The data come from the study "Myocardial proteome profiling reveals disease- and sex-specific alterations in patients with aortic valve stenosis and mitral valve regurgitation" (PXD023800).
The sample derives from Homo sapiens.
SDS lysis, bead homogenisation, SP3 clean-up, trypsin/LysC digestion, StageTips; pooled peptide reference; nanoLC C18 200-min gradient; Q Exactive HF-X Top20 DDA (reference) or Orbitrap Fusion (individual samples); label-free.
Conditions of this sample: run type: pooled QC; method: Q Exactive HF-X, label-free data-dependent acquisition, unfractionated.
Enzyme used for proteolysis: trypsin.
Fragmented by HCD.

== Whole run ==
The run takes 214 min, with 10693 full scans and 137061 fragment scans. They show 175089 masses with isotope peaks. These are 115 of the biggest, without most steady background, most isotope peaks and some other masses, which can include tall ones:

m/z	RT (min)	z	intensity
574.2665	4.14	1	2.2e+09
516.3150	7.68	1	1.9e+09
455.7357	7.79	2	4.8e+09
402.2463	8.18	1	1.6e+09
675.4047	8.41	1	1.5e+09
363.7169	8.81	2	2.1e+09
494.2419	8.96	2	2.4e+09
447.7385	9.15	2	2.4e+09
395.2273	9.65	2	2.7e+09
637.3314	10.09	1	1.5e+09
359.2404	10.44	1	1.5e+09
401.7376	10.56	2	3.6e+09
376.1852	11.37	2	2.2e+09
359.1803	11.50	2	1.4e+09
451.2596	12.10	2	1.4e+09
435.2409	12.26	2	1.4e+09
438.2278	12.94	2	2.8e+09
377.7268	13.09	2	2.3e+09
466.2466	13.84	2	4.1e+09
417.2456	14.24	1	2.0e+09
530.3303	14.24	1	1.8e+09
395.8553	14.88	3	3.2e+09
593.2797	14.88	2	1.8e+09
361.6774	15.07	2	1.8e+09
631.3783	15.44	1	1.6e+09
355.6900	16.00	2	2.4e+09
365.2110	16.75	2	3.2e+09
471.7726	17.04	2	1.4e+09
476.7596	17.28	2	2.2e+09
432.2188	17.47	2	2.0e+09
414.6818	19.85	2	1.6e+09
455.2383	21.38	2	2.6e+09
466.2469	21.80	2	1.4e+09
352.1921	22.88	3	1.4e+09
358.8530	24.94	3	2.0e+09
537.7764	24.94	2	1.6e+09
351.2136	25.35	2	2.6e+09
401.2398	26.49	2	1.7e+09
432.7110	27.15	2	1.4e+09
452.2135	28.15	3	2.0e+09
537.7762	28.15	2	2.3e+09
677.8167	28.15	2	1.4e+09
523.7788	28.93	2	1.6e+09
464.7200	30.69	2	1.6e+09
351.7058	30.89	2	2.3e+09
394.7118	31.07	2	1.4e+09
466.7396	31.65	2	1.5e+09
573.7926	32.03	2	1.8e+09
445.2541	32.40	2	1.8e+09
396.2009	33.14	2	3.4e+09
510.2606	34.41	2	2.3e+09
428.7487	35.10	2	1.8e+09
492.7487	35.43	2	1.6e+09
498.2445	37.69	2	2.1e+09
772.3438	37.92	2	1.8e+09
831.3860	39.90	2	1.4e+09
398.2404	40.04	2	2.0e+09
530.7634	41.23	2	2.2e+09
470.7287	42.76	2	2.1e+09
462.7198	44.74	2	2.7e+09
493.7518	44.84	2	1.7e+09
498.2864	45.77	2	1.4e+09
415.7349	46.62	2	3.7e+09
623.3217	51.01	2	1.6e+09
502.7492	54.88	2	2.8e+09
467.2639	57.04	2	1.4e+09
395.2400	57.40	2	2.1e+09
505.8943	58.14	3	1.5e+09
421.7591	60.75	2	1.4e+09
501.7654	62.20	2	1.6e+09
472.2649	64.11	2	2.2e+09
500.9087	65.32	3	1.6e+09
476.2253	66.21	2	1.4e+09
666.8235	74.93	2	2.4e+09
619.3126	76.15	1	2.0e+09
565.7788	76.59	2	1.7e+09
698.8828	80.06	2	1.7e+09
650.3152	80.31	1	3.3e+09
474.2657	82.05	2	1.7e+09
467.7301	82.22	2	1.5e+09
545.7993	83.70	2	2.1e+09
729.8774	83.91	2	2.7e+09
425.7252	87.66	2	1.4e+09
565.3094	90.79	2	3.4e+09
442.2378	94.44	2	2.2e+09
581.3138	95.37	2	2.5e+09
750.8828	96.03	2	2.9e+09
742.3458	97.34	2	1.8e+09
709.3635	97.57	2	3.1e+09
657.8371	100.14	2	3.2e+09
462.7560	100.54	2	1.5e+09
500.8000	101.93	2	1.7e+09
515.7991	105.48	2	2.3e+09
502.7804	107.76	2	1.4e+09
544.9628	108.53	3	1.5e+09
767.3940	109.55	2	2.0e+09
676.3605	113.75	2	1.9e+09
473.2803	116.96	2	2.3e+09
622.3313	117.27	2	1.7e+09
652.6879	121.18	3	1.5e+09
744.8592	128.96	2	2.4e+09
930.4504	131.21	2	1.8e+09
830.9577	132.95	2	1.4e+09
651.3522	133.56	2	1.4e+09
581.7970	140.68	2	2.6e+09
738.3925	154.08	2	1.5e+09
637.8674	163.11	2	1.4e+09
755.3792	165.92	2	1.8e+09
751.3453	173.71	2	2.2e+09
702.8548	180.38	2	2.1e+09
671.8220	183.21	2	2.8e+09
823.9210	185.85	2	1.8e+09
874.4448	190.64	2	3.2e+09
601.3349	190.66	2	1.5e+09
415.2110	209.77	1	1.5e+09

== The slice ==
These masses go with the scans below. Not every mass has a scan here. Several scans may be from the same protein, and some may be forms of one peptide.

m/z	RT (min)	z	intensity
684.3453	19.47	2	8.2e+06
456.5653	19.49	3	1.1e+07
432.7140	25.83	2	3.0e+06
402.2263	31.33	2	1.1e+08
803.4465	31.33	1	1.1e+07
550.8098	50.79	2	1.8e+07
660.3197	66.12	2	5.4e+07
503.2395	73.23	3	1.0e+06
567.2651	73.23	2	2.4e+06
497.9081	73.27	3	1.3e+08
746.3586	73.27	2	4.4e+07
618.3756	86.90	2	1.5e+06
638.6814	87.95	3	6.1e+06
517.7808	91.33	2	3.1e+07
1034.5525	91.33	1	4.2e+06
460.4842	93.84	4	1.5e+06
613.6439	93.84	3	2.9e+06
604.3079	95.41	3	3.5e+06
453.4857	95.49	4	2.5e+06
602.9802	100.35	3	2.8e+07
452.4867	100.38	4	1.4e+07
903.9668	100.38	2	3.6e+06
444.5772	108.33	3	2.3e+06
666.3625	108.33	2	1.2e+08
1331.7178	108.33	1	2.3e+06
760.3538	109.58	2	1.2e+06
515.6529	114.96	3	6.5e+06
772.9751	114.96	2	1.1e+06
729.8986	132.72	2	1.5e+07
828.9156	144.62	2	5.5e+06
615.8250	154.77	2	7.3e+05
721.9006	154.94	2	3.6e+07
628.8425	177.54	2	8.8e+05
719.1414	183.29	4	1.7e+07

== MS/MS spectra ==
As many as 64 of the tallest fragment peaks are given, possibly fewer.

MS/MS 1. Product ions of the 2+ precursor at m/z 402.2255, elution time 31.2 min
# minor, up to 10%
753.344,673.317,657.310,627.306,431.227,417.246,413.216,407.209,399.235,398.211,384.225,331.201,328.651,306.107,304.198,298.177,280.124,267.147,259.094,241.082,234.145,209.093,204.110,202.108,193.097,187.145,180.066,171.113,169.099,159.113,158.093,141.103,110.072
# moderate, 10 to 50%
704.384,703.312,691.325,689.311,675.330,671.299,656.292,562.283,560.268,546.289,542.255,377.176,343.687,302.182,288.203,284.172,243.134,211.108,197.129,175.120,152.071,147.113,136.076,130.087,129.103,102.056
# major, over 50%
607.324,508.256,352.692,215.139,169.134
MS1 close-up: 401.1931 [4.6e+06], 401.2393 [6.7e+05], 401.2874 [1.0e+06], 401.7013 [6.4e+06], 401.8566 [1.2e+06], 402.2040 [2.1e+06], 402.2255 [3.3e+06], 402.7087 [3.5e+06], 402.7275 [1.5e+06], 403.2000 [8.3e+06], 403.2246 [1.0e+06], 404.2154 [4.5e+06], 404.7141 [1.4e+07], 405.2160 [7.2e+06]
Matched peaks: 175.12 is y1 +R, 407.21 is y3 +MT, 508.26 is y4 +T, 607.32 is y5 +V, 704.38 is y6 +P, 352.69 is y6++, 197.13 is b2 +VP, 158.09 is y1-NH3, 343.69 is y6-H2O++, 169.13 is a2, 298.18 is int. PVT
Best candidate: VPVTMTR
Confidence in the match: 0.99

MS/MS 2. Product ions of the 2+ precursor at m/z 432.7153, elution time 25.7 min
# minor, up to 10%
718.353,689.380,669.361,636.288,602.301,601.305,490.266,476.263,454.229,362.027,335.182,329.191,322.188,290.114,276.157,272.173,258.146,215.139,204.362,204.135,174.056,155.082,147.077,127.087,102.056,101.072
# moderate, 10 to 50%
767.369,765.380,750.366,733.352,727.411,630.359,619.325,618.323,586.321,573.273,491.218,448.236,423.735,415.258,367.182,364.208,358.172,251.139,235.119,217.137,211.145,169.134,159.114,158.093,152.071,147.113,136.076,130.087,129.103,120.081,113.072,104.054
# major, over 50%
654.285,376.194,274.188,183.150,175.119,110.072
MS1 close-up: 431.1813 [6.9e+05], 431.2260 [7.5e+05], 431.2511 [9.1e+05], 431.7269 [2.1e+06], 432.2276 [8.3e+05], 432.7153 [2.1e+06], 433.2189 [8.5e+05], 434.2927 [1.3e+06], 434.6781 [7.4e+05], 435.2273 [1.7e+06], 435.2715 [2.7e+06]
Matched peaks: 175.12 is y1 +R, 376.19 is y4 +GGS, 491.22 is y5 +D, 654.29 is y6 +Y, 767.37 is y7 +L, 211.15 is b2 +PL, 158.09 is y1-NH3, 183.15 is a2, 136.08 is Y immonium
Best candidate: PLYDGGSR
Confidence in the match: 0.99

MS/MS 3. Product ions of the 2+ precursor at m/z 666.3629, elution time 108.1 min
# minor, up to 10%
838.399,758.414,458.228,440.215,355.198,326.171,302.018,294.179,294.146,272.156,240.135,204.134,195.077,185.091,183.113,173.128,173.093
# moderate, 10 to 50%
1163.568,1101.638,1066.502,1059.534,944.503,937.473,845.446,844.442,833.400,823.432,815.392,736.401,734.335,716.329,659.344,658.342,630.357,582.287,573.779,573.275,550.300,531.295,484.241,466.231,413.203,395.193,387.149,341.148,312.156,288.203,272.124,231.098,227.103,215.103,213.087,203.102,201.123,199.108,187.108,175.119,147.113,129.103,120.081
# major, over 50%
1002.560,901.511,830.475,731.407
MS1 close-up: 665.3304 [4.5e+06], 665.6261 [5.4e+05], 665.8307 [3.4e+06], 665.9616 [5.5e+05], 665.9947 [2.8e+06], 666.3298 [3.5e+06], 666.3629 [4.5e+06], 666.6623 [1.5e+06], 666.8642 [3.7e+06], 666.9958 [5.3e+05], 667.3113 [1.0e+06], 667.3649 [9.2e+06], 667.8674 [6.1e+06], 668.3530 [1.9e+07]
Matched peaks: 175.12 is y1 +R, 288.20 is y2 +L, 531.30 is y4 +QD, 630.36 is y5 +V, 731.41 is y6 +T, 830.48 is y7 +V, 901.51 is y8 +A, 1002.56 is y9 +T, 1101.64 is y10 +V, 231.10 is b2 +ET, 213.09 is b2-H2O, 312.16 is b3-H2O, 413.20 is b4-H2O, 484.24 is b5-H2O, 203.10 is a2, 173.09 is int. TA, 173.13 is int. TV-CO, 183.11 is int. TV-H2O, 201.12 is int. TV
Best candidate: ETVTAVTVQDLR
Confidence in the match: 0.99
Probably mixed in: EKEEFAVPENSSVQQFK, 3+, precursor 665.99. Ions: 147.11 is y1, 294.18 is y2, 550.30 is y4, 734.34 is b6, 736.40 is y6, 823.43 is y7, 833.40 is b7, 937.47 is y8, 1163.57 is y10

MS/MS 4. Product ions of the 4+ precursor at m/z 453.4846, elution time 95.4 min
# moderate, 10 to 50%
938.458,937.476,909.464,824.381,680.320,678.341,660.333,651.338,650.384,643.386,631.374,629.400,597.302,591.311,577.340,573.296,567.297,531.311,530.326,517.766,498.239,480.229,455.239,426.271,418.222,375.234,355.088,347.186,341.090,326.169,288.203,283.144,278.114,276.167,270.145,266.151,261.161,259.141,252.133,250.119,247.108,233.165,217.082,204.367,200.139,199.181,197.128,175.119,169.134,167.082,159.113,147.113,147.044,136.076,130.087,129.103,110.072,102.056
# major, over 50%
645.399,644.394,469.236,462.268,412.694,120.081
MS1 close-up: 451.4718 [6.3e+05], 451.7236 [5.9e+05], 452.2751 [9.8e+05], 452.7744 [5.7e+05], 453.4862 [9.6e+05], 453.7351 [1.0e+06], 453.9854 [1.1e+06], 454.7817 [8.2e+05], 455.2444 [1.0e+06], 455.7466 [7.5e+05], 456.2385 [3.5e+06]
Matched peaks: 175.12 is y1 +R, 276.17 is y2 +T, 375.23 is y3 +V, 462.27 is y4 +S, 591.31 is y5 +E, 678.34 is y6 +S, 480.23 is b4, 824.38 is b7 +PGW[+3.9949], 412.69 is b7++, 469.24 is b8++ +L, 517.77 is b9++ +P, 567.30 is b10++ +V, 259.14 is y2-NH3, 573.30 is y5-H2O, 660.33 is y6-H2O, 102.06 is E immonium, 110.07 is H immonium
Best candidate: DAHRPGW[+3.9949]LPVSESVTR
Confidence in the match: 0.85

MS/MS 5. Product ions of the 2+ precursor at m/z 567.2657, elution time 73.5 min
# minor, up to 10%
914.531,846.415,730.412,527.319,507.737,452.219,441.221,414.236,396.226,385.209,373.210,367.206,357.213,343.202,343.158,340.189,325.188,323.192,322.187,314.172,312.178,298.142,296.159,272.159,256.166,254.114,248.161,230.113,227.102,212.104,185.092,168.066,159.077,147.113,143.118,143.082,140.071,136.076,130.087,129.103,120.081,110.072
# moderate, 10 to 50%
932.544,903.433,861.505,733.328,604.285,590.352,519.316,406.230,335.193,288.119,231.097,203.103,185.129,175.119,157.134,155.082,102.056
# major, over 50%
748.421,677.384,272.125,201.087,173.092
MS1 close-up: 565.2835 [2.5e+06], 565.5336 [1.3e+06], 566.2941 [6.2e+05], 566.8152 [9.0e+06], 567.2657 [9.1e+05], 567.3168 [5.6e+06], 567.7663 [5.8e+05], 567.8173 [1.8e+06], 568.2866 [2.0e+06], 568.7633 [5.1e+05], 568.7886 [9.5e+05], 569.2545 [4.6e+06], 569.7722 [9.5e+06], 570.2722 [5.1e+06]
Matched peaks: 175.12 is y1 +R, 312.18 is y2 +H, 441.22 is y3 +E, 604.29 is y4 +Y, 733.33 is y5 +E, 846.42 is y6 +L, 903.43 is y7 +G, 452.22 is y7++, 231.10 is b2 +TE, 288.12 is b3 +G, 507.74 is y8-H2O++, 203.10 is a2, 102.06 is E immonium, 110.07 is H immonium, 136.08 is Y immonium
Best candidate: TEGLEYEHR
Confidence in the match: 0.99

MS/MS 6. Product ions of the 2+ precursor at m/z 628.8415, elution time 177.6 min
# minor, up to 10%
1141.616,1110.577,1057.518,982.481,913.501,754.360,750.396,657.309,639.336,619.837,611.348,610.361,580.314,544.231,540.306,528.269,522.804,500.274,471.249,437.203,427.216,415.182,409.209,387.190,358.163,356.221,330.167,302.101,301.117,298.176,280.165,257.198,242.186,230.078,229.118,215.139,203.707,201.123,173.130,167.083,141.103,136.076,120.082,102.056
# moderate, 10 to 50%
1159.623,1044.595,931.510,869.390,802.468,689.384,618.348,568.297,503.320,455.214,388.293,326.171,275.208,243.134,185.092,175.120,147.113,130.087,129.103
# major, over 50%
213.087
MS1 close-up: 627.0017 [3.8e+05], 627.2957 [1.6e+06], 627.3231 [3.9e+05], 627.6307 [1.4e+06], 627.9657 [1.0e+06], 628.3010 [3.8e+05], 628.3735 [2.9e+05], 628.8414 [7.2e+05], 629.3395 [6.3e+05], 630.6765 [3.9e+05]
Matched peaks: 147.11 is y1 +K, 275.21 is y2 +K, 388.29 is y3 +L, 503.32 is y4 +D, 618.35 is y5 +D, 689.38 is y6 +A, 802.47 is y7 +L, 931.51 is y8 +E, 1044.60 is y9 +L, 522.80 is y9++, 1159.62 is y10 +D, 580.31 is y10++, 213.09 is b2 +PD, 326.17 is b3 +L, 455.21 is b4 +E, 568.30 is b5 +L, 639.34 is b6 +A, 754.36 is b7 +D, 869.39 is b8 +D, 982.48 is b9 +L, 1110.58 is b10 +K, 129.10 is y1-H2O, 130.09 is y1-NH3, 257.20 is y2-H2O, 913.50 is y8-H2O, 1141.62 is y10-H2O, 437.20 is b4-H2O, 185.09 is a2, 298.18 is a3, 427.22 is a4, 540.31 is a5, 619.84 is p-H2O++, 201.12 is int. DL-CO, 215.14 is int. LE-CO, 229.12 is int. DL, 242.19 is int. LK, 243.13 is int. LE, 302.10 is int. ADD, 356.22 is int. LEL, 358.16 is int. DLE, 415.18 is int. LADD, 471.25 is int. DLEL, 102.06 is E immonium
Best candidate: PDLELADDLKK
Confidence in the match: 0.99

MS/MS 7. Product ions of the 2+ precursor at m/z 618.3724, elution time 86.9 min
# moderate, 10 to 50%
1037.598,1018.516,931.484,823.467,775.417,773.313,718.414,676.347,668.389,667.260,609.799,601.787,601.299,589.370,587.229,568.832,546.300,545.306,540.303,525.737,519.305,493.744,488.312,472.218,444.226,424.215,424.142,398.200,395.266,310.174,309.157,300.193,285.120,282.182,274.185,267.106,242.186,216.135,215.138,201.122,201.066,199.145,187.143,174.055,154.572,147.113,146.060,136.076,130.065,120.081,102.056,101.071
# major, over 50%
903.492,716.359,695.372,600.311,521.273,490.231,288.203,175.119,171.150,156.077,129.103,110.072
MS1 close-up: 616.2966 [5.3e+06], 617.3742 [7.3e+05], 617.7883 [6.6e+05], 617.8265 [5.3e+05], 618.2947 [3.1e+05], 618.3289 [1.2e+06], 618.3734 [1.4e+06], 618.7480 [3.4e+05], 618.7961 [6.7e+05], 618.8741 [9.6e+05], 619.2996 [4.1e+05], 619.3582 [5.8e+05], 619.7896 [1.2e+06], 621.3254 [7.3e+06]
Matched peaks: 156.08 is y1 +H, 285.12 is y2 +E, 398.20 is y3 +L, 695.37 is y6 +PTV, 823.47 is y7 +K, 1037.60 is y9 +TL, 519.31 is y9++, 568.83 is y10++ +V, 199.15 is b2 +VV, 300.19 is b3 +T, 267.11 is y2-H2O, 282.18 is b3-H2O, 395.27 is b4-H2O, 171.15 is a2, 540.30 is int. PTVLE, 102.06 is E immonium, 110.07 is H immonium
Best candidate: VVTLKPTVLEH
Confidence in the match: 0.99

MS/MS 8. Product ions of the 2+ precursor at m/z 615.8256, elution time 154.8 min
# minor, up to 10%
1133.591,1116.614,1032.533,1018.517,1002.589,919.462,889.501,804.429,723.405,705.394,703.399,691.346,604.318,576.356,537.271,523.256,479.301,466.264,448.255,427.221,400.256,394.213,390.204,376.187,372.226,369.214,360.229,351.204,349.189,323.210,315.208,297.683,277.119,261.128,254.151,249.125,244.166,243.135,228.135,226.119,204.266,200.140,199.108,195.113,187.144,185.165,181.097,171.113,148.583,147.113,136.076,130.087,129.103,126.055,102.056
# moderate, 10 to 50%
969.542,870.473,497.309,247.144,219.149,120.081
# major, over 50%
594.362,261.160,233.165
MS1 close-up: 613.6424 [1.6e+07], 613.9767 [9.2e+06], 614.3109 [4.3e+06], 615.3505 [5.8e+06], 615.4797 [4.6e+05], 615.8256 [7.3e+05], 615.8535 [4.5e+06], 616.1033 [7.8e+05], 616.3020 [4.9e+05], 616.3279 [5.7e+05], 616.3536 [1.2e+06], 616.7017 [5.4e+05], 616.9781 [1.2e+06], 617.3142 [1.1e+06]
Matched peaks: 147.11 is y1 +K, 372.23 is y3 +PQ, 604.32 is y5 +TM, 691.35 is y6 +S, 804.43 is y7 +L, 919.46 is y8 +D, 1032.53 is y9 +I, 1133.59 is y10 +T, 199.11 is b2 +PT, 427.22 is b4 +ID, 129.10 is y1-H2O, 130.09 is y1-NH3, 181.10 is b2-H2O, 171.11 is a2
Best candidate: PTIDLSTMPQK
Confidence in the match: 0.90

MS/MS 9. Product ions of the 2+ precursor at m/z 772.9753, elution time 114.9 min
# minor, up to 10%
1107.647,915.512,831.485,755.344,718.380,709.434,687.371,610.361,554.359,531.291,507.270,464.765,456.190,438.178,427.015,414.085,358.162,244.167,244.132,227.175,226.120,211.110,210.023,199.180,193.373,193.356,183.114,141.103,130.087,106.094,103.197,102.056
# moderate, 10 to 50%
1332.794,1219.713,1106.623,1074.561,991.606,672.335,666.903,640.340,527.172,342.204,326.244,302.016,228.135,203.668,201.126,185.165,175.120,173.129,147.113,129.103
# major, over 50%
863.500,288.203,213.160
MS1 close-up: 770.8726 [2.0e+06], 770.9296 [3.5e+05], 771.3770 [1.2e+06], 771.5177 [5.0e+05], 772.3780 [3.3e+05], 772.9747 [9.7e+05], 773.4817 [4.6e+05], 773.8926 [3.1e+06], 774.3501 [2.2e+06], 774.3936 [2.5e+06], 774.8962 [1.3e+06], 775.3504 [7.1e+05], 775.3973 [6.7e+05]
Matched peaks: 147.11 is y1 +K, 709.43 is y7, 863.50 is y9 +PG, 991.61 is y10 +K, 1106.62 is y11 +D, 1219.71 is y12 +L, 610.36 is y12++, 1332.79 is y13 +I, 666.90 is y13++, 213.16 is b2 +VI, 326.24 is b3 +I, 554.36 is b5 +LD, 129.10 is y1-H2O, 130.09 is y1-NH3, 185.17 is a2, 199.18 is int. II-CO, 227.18 is int. II, 244.13 is int. DK, 342.20 is int. ILD
Best candidate: VIILDKPGPPTGPIK
Confidence in the match: 0.99

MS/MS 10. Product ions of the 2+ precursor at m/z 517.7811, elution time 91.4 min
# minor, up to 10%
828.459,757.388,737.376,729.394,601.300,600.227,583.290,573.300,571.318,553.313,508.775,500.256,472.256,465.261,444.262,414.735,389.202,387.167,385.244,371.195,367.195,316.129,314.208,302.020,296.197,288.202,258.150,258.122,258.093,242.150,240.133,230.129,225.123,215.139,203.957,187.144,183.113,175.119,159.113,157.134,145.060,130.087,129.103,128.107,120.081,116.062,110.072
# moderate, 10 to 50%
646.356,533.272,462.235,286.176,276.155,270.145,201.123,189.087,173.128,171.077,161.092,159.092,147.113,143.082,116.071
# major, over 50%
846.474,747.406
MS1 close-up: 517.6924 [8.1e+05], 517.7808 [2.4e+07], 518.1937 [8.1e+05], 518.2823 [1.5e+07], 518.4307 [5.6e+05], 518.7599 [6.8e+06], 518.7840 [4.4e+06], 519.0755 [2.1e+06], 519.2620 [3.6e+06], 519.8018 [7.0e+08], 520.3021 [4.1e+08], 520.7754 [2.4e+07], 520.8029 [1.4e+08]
Matched peaks: 147.11 is y1 +K, 276.16 is y2 +E, 462.24 is y3 +W, 533.27 is y4 +A, 646.36 is y5 +L, 747.41 is y6 +T, 846.47 is y7 +V, 189.09 is b2 +ST, 389.20 is b4 +VT, 129.10 is y1-H2O, 130.09 is y1-NH3, 729.39 is y6-H2O, 828.46 is y7-H2O, 414.74 is y7-H2O++, 465.26 is y8-H2O++, 171.08 is b2-H2O, 270.15 is b3-H2O, 371.20 is b4-H2O, 161.09 is a2, 508.78 is p-H2O++, 173.13 is int. TV-CO, 183.11 is int. TV-H2O, 187.14 is int. TL-CO, 201.12 is int. TV, 215.14 is int. TL, 230.13 is int. AW-CO, 258.12 is int. AW, 286.18 is int. TLA, 296.20 is int. VTL-H2O, 314.21 is int. VTL, 316.13 is int. WE, 385.24 is int. VTLA, 387.17 is int. AWE, 472.26 is int. TLAW, 159.09 is W immonium
Best candidate: STVTLAWEK
Confidence in the match: 0.99

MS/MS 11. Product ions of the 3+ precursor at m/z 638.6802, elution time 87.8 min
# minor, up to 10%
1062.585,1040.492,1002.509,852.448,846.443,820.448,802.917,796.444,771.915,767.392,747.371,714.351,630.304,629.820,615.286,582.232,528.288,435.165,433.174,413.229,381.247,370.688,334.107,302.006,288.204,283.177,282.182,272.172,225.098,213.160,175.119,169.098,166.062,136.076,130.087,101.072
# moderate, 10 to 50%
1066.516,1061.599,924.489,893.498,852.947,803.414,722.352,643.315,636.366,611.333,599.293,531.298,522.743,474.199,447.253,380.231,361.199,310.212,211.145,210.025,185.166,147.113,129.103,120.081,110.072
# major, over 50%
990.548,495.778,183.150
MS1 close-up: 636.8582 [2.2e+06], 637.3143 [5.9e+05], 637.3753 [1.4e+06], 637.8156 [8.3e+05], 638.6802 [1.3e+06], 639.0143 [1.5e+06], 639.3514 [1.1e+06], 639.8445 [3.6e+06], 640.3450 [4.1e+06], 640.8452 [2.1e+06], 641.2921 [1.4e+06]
Matched peaks: 175.12 is y1 +R, 272.17 is y2 +P, 611.33 is y5 +PQN, 796.44 is y7 +GK, 893.50 is y8 +P, 447.25 is y8++, 990.55 is y9 +P, 495.78 is y9++, 531.30 is y10++ +A, 636.37 is y12++ +PI, 767.39 is y14++ +M[+15.9949]D, 802.92 is y15++ +A, 852.45 is y16++ +V, 211.15 is b2 +PI, 310.21 is b3 +V, 381.25 is b4 +A, 528.29 is b5 +M[+15.9949], 643.32 is b6 +D, 924.49 is b9 +PIA, 820.45 is y16-CH4SO++, 722.35 is b7-H2O, 183.15 is a2, 169.10 is int. AP, 185.17 is int. IV-CO, 213.16 is int. IV, 282.18 is int. PIA, 283.18 is int. PGK, 334.11 is int. AM[+15.9949]D, 380.23 is int. PPGK, 433.17 is int. VAM[+15.9949]D, 101.07 is Q immonium, 803.41 is y15++ iso1, 852.95 is y16++ iso1
Best candidate: PIVAM[+15.9949]DPIAPPGKPQNPR
Confidence in the match: 0.99

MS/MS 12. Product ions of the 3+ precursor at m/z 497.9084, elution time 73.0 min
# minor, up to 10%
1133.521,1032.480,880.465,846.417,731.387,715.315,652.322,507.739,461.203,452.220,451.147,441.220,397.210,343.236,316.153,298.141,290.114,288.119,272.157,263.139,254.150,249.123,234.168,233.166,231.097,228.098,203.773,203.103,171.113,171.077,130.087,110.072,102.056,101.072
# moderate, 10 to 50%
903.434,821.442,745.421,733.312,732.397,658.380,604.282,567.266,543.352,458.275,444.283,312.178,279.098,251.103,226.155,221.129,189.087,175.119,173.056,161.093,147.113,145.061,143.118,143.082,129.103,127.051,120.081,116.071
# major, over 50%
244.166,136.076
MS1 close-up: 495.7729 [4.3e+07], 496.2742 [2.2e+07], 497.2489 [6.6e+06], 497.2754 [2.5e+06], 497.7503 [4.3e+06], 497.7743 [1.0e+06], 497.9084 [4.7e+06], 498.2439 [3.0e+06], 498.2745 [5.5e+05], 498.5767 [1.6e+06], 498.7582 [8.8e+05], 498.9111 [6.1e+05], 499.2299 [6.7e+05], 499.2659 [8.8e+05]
Against scan 5, this peptide measures about 358.19 Da heavier. The two peak together, so the shorter may have broken off the longer in the ion source. The peaks in common include that scan's y1, y2, y3, y4, y6, y7 and y7++.
Matched peaks: 175.12 is y1 +R, 312.18 is y2 +H, 441.22 is y3 +E, 604.28 is y4 +Y, 846.42 is y6 +LE, 903.43 is y7 +G, 452.22 is y7++, 1032.48 is y8 +E, 1133.52 is y9 +T, 567.27 is y9++, 652.32 is y11++ +GL, 189.09 is b2 +ST, 715.32 is y5-H2O, 507.74 is y8-H2O++, 171.08 is b2-H2O, 228.10 is b3-H2O, 161.09 is a2, 288.12 is int. TEG, 102.06 is E immonium, 110.07 is H immonium, 136.08 is Y immonium
Best candidate: STGLTEGLEYEHR
Confidence in the match: 0.99
Probably mixed in: GDYDVTVPK, 2+, precursor 497.25. Ions: 147.11 is y1, 173.06 is b2, 244.17 is y2, 343.24 is y3, 444.28 is y4, 451.15 is b4, 543.35 is y5, 658.38 is y6, 821.44 is y7

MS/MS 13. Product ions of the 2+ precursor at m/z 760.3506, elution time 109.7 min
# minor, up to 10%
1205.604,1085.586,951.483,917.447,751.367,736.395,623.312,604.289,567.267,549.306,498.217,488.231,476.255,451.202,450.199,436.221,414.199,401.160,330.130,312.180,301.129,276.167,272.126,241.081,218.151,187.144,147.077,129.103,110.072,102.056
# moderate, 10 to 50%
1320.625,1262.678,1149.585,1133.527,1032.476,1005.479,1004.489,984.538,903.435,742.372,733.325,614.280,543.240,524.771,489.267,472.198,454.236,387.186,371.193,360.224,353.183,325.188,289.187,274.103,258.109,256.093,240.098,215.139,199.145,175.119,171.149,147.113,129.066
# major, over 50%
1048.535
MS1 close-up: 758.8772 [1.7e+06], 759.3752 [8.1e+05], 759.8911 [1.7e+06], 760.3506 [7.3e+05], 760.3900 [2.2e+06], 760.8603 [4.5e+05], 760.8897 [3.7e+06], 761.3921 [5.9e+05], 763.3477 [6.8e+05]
Matched peaks: 175.12 is y1 +R, 312.18 is y2 +H, 604.29 is y4 +YE, 733.33 is y5 +E, 903.44 is y7 +GL, 1032.48 is y8 +E, 1133.53 is y9 +T, 567.27 is y9++, 274.10 is b3 +[+27.9949]-STG, 387.19 is b4 +L, 488.23 is b5 +T, 256.09 is b3-H2O, 102.06 is E immonium, 110.07 is H immonium
Best candidate: [+27.9949]-STGLTEGLEYEHR
Confidence in the match: 0.50
Also possible: S[+27.9949]TGLTEGLEYEHR, 0.25; ST[+27.9949]GLTEGLEYEHR, 0.10

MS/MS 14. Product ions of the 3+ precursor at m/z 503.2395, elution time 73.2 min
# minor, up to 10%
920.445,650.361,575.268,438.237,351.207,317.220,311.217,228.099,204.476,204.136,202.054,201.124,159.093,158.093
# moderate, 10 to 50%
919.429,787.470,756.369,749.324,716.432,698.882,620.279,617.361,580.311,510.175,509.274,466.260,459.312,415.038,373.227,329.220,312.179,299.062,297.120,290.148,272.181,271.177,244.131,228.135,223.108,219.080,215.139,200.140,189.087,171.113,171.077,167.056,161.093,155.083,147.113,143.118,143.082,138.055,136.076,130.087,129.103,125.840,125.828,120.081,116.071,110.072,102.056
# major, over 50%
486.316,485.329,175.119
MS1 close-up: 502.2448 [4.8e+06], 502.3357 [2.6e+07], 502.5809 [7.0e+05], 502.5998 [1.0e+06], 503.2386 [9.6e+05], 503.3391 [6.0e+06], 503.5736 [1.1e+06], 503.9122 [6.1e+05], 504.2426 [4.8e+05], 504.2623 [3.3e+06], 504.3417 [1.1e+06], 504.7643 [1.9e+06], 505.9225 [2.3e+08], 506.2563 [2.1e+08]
Matched peaks: 175.12 is y1 +R, 620.28 is y4 +YEH[+15.9949], 749.32 is y5 +E, 919.43 is y7 +GL, 575.27 is y9++ +TE, 189.09 is b2 +ST, 158.09 is y1-NH3, 171.08 is b2-H2O, 228.10 is b3-H2O, 161.09 is a2, 102.06 is E immonium, 110.07 is H immonium, 136.08 is Y immonium
Best candidate: STGLTEGLEYEH[+15.9949]R
Confidence in the match: 0.30

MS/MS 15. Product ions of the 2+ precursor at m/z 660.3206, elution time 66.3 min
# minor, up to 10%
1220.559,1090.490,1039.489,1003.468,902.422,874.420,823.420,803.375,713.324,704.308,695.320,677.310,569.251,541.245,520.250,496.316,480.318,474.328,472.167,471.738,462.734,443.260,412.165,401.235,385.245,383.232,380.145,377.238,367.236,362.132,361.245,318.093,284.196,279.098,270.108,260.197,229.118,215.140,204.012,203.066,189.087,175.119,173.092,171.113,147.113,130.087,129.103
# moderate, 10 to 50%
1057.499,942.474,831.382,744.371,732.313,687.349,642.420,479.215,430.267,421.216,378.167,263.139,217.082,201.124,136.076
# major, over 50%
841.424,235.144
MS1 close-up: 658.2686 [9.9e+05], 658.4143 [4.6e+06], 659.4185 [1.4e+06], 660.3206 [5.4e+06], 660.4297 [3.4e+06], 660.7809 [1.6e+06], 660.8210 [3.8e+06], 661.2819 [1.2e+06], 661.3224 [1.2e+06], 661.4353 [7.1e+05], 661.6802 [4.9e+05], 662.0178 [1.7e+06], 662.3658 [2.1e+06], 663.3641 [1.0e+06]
Matched peaks: 147.11 is y1 +K, 430.27 is y4 +PSV, 687.35 is y6 +PC[+57.0215], 744.37 is y7 +G, 841.42 is y8 +P, 421.22 is y8++, 942.47 is y9 +T, 471.74 is y9++, 1057.50 is y10 +D, 1220.56 is y11 +Y, 263.14 is b2 +VY, 378.17 is b3 +D, 479.22 is b4 +T, 129.10 is y1-H2O, 130.09 is y1-NH3, 823.42 is y8-H2O, 462.73 is y9-H2O++, 1039.49 is y10-H2O, 520.25 is y10-H2O++, 235.14 is a2, 189.09 is int. DT-CO, 217.08 is int. DT, 279.10 is int. YD, 362.13 is int. YDT-H2O, 380.15 is int. YDT, 412.17 is int. PGPC[+57.0215], 541.25 is int. PC[+57.0215]PSV, 136.08 is Y immonium
Best candidate: VYDTPGPC[+57.0215]PSVK
Confidence in the match: 0.99
Probably mixed in: SDDTAVYYC[+57.0215]AR, 2+, precursor 660.78. Ions: 175.12 is y1, 203.07 is b2, 318.09 is b3, 569.25 is y4, 732.31 is y5, 831.38 is y6, 902.42 is y7, 1003.47 is y8

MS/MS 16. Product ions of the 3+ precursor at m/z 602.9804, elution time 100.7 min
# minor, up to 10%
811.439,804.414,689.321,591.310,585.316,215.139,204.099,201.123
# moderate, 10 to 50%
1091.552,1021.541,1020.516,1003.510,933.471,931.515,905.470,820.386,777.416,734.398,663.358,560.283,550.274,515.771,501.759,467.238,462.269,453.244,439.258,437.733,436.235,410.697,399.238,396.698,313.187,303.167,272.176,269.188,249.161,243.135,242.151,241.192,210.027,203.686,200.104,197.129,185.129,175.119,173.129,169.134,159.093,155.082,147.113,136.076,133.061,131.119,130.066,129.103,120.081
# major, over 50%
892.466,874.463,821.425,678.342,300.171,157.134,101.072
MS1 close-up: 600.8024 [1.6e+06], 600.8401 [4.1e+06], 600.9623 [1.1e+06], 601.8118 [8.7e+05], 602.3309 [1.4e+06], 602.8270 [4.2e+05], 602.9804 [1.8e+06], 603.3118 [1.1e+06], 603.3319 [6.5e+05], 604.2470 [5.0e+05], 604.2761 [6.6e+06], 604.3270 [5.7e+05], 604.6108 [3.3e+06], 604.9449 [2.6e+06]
Compared with scan 4, the neutral mass is about 3.99 Da lighter. Recurring here: that scan's y1, y4, y5 and y6. Shifted by that mass, divided by the ion's charge: that scan's b7 to 820.39, b7++ to 410.70, b8++ to 467.24, b9++ to 515.77.
Matched peaks: 175.12 is y1 +R, 462.27 is y4 +SVT, 591.31 is y5 +E, 678.34 is y6 +S, 777.42 is y7 +V, 874.46 is y8 +P, 437.73 is y8++, 820.39 is b7, 410.70 is b7++, 933.47 is b8 +L, 467.24 is b8++, 515.77 is b9++ +P, 905.47 is a8, 159.09 is W immonium
Best candidate: DAHRPGWLPVSESVTR
Confidence in the match: 0.90

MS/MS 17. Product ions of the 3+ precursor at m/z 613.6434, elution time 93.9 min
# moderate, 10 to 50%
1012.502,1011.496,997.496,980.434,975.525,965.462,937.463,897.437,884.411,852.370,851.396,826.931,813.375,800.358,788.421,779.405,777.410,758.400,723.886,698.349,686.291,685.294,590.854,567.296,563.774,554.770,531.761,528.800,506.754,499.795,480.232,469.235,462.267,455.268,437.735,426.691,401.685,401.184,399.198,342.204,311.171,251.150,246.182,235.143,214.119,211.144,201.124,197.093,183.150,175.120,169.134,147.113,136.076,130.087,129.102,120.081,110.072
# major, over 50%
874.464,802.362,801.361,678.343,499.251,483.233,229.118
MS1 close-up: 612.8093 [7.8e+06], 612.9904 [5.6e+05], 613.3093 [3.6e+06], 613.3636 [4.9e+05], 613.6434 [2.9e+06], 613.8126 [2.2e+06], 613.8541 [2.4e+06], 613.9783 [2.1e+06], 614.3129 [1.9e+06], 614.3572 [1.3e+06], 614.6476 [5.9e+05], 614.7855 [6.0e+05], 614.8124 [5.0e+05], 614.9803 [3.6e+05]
Relative to scan 16, this peptide measures about 31.99 Da heavier. The peaks in common include scan 16's y1, y4, y6, y7, y8 and y8++. Shifted by that mass, divided by the ion's charge: scan 16's b7 to 852.37, b7++ to 426.69, b8 to 965.46, b8++ to 483.23, b9++ to 531.76.
Matched peaks: 175.12 is y1 +R, 462.27 is y4 +SVT, 678.34 is y6 +SE, 777.41 is y7 +V, 874.46 is y8 +P, 437.74 is y8++, 758.40 is y13++, 826.93 is y14++ +H, 480.23 is b4, 852.37 is b7 +PGW[+31.9898], 426.69 is b7++, 965.46 is b8 +L, 483.23 is b8++, 531.76 is b9++ +P, 937.46 is a8, 110.07 is H immonium
Best candidate: DAHRPGW[+31.9898]LPVSESVTR
Confidence in the match: 0.85

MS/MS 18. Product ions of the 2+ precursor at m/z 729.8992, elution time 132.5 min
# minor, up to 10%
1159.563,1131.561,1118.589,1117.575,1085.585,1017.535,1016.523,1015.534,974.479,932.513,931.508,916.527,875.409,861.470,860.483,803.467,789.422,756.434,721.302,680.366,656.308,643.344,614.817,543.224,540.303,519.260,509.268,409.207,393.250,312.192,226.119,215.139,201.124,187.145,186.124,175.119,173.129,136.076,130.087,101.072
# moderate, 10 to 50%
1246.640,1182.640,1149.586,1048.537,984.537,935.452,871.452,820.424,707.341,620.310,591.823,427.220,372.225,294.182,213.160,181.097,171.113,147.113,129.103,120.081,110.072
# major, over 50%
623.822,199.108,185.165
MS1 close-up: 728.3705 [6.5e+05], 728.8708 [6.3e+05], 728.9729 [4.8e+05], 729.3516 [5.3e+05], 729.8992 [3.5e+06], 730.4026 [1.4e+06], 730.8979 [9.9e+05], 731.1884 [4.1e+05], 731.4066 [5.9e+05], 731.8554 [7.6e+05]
Matched peaks: 147.11 is y1 +K, 372.23 is y3 +PQ, 519.26 is y4 +M[+15.9949], 620.31 is y5 +T, 707.34 is y6 +S, 820.42 is y7 +L, 935.45 is y8 +D, 1048.54 is y9 +I, 1149.59 is y10 +T, 1246.64 is y11 +P, 623.82 is y11++, 680.37 is y12++ +L, 213.16 is b2 +VL, 129.10 is y1-H2O, 130.09 is y1-NH3, 643.34 is y6-CH4SO, 871.45 is y8-CH4SO, 984.54 is y9-CH4SO, 1085.59 is y10-CH4SO, 1182.64 is y11-CH4SO, 591.82 is y11-CH4SO++, 614.82 is y11-H2O++, 393.25 is b4-H2O, 185.17 is a2, 171.11 is int. PT-CO, 173.13 is int. LS-CO, 181.10 is int. PT-H2O, 187.15 is int. TI-CO, 199.11 is int. PT, 201.12 is int. LS, 215.14 is int. TI, 226.12 is int. PQ, 294.18 is int. LPT-H2O, 312.19 is int. LPT, 427.22 is int. PTID, 540.30 is int. PTIDL, 101.07 is Q immonium
Best candidate: VLPTIDLSTM[+15.9949]PQK
Confidence in the match: 0.99

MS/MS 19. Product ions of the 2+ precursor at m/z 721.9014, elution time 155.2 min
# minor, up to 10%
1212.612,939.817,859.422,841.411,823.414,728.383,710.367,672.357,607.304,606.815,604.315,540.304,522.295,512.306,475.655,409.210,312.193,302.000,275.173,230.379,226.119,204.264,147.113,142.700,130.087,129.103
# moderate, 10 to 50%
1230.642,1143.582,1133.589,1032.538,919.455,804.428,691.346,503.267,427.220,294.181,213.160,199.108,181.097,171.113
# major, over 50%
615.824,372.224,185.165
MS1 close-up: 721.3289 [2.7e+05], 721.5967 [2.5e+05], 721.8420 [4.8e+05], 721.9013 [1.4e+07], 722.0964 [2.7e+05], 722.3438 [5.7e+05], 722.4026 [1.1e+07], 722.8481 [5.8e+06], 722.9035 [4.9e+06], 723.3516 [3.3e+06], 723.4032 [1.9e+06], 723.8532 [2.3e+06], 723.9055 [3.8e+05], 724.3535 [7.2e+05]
Compared with scan 18, this peptide measures about 16.00 Da lighter. Shared peaks include scan 18's b2, y1 and y3. Shifted by that mass: scan 18's y4 to 503.27, y5 to 604.32, y6 to 691.35, y7 to 804.43, y8 to 919.46.
Matched peaks: 147.11 is y1 +K, 275.17 is y2 +Q, 372.22 is y3 +P, 503.27 is y4 +M, 604.32 is y5 +T, 691.35 is y6 +S, 804.43 is y7 +L, 919.46 is y8 +D, 1032.54 is y9 +I, 1133.59 is y10 +T, 1230.64 is y11 +P, 615.82 is y11++, 213.16 is b2 +VL, 129.10 is y1-H2O, 130.09 is y1-NH3, 606.82 is y11-H2O++, 185.17 is a2, 171.11 is int. PT-CO, 181.10 is int. PT-H2O, 199.11 is int. PT, 226.12 is int. PQ, 294.18 is int. LPT-H2O, 312.19 is int. LPT, 427.22 is int. PTID, 540.30 is int. PTIDL
Best candidate: VLPTIDLSTMPQK
Confidence in the match: 0.99

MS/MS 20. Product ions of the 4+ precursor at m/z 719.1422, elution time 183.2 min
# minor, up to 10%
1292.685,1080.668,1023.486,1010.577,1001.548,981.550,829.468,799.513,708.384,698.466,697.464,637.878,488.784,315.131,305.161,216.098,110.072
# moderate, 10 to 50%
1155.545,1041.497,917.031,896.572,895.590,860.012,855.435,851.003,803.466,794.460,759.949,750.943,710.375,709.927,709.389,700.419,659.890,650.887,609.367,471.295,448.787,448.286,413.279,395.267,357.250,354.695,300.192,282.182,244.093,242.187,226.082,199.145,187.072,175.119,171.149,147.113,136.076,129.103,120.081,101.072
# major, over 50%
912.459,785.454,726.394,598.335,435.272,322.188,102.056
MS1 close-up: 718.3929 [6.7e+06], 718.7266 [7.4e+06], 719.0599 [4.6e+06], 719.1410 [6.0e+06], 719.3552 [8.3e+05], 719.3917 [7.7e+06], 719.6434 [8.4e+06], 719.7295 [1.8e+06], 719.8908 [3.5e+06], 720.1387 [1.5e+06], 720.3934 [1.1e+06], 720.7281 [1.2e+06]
Matched peaks: 175.12 is y1 +R, 322.19 is y2 +F, 435.27 is y3 +L, 598.34 is y4 +Y, 726.39 is y5 +Q, 855.44 is y6 +E, 912.46 is y7 +G, 1041.50 is y8 +E, 1155.55 is y9 +N, 199.15 is b2 +VV, 300.19 is b3 +T, 413.28 is b4 +L, 1080.67 is b10, 609.37 is b11++ +H, 659.89 is b12++ +T, 759.95 is b14++ +VT, 803.47 is b15++ +S, 860.01 is b16++ +L, 917.03 is b17++ +N, 981.55 is b18++ +E, 305.16 is y2-NH3, 1023.49 is y8-H2O, 282.18 is b3-H2O, 395.27 is b4-H2O, 650.89 is b12-H2O++, 700.42 is b13-H2O++, 750.94 is b14-H2O++, 794.46 is b15-H2O++, 851.00 is b16-H2O++, 1001.55 is b19-NH3++, 171.15 is a2, 187.07 is int. EG, 216.10 is int. NE-CO, 226.08 is int. NE-H2O, 242.19 is int. LK, 244.09 is int. NE, 315.13 is int. GEQ, 101.07 is Q immonium, 102.06 is E immonium, 110.07 is H immonium, 120.08 is F immonium, 136.08 is Y immonium
Best candidate: VVTLKPTVLEHTVTSLNEGEQYLFR
Confidence in the match: 0.99

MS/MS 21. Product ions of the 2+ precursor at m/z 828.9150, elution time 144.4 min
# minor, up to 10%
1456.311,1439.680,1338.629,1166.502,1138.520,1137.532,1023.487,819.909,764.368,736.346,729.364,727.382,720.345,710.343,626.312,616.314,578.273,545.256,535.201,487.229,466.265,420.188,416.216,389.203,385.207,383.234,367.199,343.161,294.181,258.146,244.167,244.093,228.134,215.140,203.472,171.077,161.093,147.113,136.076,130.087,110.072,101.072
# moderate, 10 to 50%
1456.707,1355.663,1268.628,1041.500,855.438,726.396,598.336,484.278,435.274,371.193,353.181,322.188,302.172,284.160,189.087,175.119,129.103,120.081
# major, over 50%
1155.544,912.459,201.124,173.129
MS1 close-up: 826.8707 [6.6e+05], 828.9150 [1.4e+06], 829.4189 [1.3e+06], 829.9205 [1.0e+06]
Against scan 20, this peptide measures about 1216.72 Da lighter. Shared peaks include scan 20's y2, y3, y4, y5, y6, y7, y8 and y9.
Matched peaks: 175.12 is y1 +R, 322.19 is y2 +F, 435.27 is y3 +L, 598.34 is y4 +Y, 726.40 is y5 +Q, 855.44 is y6 +E, 912.46 is y7 +G, 1041.50 is y8 +E, 1155.54 is y9 +N, 578.27 is y9++, 1268.63 is y10 +L, 1355.66 is y11 +S, 1456.71 is y12 +T, 201.12 is b2 +TV, 302.17 is b3 +T, 389.20 is b4 +S, 1023.49 is y8-H2O, 1137.53 is y9-H2O, 1138.52 is y9-NH3, 1338.63 is y11-NH3, 1439.68 is y12-NH3, 720.35 is y12-NH3++, 284.16 is b3-H2O, 371.19 is b4-H2O, 484.28 is b5-H2O, 173.13 is a2, 819.91 is p-H2O++, 161.09 is int. TS-CO, 171.08 is int. TS-H2O, 189.09 is int. TS, 228.13 is int. LN, 244.09 is int. NE, 416.22 is int. TSLN, 101.07 is Q immonium, 120.08 is F immonium, 136.08 is Y immonium
Best candidate: TVTSLNEGEQYLFR
Confidence in the match: 0.99

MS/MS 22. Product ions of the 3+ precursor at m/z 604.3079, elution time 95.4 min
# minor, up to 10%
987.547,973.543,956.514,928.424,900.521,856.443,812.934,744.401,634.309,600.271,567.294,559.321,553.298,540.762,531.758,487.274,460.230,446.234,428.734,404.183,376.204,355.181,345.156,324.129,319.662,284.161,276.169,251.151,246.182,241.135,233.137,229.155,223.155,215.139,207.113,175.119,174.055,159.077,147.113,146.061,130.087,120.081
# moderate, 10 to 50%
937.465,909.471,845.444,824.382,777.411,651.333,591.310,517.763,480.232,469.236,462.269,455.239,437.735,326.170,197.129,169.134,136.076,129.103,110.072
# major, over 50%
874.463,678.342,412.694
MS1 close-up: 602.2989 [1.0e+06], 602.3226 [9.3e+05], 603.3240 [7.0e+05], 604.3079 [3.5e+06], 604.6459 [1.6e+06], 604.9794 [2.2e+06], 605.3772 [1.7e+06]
Same neutral mass as scan 4, at another charge and at about the same time. Recurring here: that scan's b8++, b9++, b10++, y1, y2, y4, y5 and y6.
Matched peaks: 175.12 is y1 +R, 276.17 is y2 +T, 462.27 is y4 +SV, 591.31 is y5 +E, 678.34 is y6 +S, 777.41 is y7 +V, 874.46 is y8 +P, 437.74 is y8++, 987.55 is y9 +L, 744.40 is y13++, 812.93 is y14++ +H, 324.13 is b3 +DAH, 480.23 is b4 +R, 634.31 is b6 +PG, 824.38 is b7 +W[+3.9949], 412.69 is b7++, 937.47 is b8 +L, 469.24 is b8++, 517.76 is b9++ +P, 567.29 is b10++ +V, 428.73 is y8-H2O++, 404.18 is b7-NH3++, 460.23 is b8-H2O++, 159.08 is a2, 909.47 is a8, 169.13 is int. PV-CO, 197.13 is int. PV, 284.16 is int. PVS, 345.16 is int. PGW[+3.9949], 110.07 is H immonium
Best candidate: DAHRPGW[+3.9949]LPVSESVTR
Confidence in the match: 0.90

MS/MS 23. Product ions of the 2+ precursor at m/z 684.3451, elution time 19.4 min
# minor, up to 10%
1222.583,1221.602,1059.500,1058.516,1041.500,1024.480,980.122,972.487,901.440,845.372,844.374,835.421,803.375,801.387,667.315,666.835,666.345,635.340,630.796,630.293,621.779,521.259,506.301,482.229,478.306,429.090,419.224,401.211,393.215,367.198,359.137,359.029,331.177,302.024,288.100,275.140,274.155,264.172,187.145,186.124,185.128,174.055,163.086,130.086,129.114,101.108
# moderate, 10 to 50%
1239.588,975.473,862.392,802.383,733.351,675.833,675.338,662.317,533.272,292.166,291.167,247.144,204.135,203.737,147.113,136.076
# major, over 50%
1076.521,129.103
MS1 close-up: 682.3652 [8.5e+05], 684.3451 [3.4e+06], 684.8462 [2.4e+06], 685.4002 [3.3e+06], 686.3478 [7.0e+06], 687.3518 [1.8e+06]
Matched peaks: 147.11 is y1 +K, 204.14 is y2 +G, 291.17 is y3 +S, 419.22 is y4 +Q, 533.27 is y5 +N, 662.32 is y6 +E, 733.35 is y7 +A, 862.39 is y8 +E, 975.47 is y9 +I, 1076.52 is y10 +T, 1239.59 is y11 +Y, 292.17 is b2 +KY, 393.22 is b3 +T, 506.30 is b4 +I, 635.34 is b5 +E, 835.42 is b7 +AE, 129.10 is y1-H2O, 130.09 is y1-NH3, 186.12 is y2-H2O, 401.21 is y4-H2O, 844.37 is y8-H2O, 845.37 is y8-NH3, 1058.52 is y10-H2O, 274.16 is b2-H2O, 275.14 is b2-NH3, 1059.50 is b9-H2O, 101.11 is a1, 264.17 is a2, 478.31 is a4, 675.34 is p-H2O++, 675.83 is p-NH3++, 136.08 is Y immonium
Best candidate: KYTIEAENQSGK
Confidence in the match: 0.99

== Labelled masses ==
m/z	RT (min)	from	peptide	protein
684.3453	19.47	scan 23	KYTIEAENQSGK	TTN
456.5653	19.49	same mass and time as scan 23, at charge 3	KYTIEAENQSGK	TTN
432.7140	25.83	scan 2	PLYDGGSR	TTN
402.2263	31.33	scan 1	VPVTMTR	TTN
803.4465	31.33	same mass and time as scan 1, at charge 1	VPVTMTR	TTN
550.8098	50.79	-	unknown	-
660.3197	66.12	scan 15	VYDTPGPC[+57.0215]PSVK	TTN
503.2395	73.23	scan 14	STGLTEGLEYEH[+15.9949]R (only a guess)	TTN, if the peptide is right
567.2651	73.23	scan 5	TEGLEYEHR	TTN
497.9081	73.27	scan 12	STGLTEGLEYEHR	TTN
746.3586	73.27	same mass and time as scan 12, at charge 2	STGLTEGLEYEHR	TTN
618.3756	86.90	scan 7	VVTLKPTVLEH	TTN
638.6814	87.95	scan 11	PIVAM[+15.9949]DPIAPPGKPQNPR	TTN
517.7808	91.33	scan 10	STVTLAWEK	TTN
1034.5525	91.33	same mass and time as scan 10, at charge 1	STVTLAWEK	TTN
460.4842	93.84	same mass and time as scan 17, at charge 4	DAHRPGW[+31.9898]LPVSESVTR	TTN
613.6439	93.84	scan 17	DAHRPGW[+31.9898]LPVSESVTR	TTN
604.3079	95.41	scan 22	DAHRPGW[+3.9949]LPVSESVTR	TTN
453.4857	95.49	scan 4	DAHRPGW[+3.9949]LPVSESVTR	TTN
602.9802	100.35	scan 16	DAHRPGWLPVSESVTR	TTN
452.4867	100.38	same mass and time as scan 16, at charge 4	DAHRPGWLPVSESVTR	TTN
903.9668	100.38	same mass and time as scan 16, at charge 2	DAHRPGWLPVSESVTR	TTN
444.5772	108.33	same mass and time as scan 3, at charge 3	ETVTAVTVQDLR	TTN
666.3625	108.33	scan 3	ETVTAVTVQDLR	TTN
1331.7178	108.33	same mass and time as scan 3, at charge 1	ETVTAVTVQDLR	TTN
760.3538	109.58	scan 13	[+27.9949]-STGLTEGLEYEHR (site uncertain)	TTN
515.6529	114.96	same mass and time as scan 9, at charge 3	VIILDKPGPPTGPIK	TTN
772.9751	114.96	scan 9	VIILDKPGPPTGPIK	TTN
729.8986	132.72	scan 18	VLPTIDLSTM[+15.9949]PQK	TTN
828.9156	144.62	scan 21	TVTSLNEGEQYLFR	TTN
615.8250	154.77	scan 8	PTIDLSTMPQK	TTN
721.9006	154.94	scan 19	VLPTIDLSTMPQK	TTN
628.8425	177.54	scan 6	PDLELADDLKK	TTN
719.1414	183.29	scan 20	VVTLKPTVLEHTVTSLNEGEQYLFR	TTN

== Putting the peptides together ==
- Scans 1, 2, 3, 4, 5, 6, 7, 8, 9, 10, 11, 12, 13, 15, 16, 17, 18, 19, 20, 21, 22 and 23: 17 peptides of Titin (TTN, Q8WZ42). These scans cover residues 30371-30381, 30441-30452, 30461-30472, 30576-30592, 30611-30635, 30649-30673, 30753-30767, 30800-30815, 30911-30917, 30920-30932 and 30950-30967 of its 34350 residues. Scan 14 may belong here too.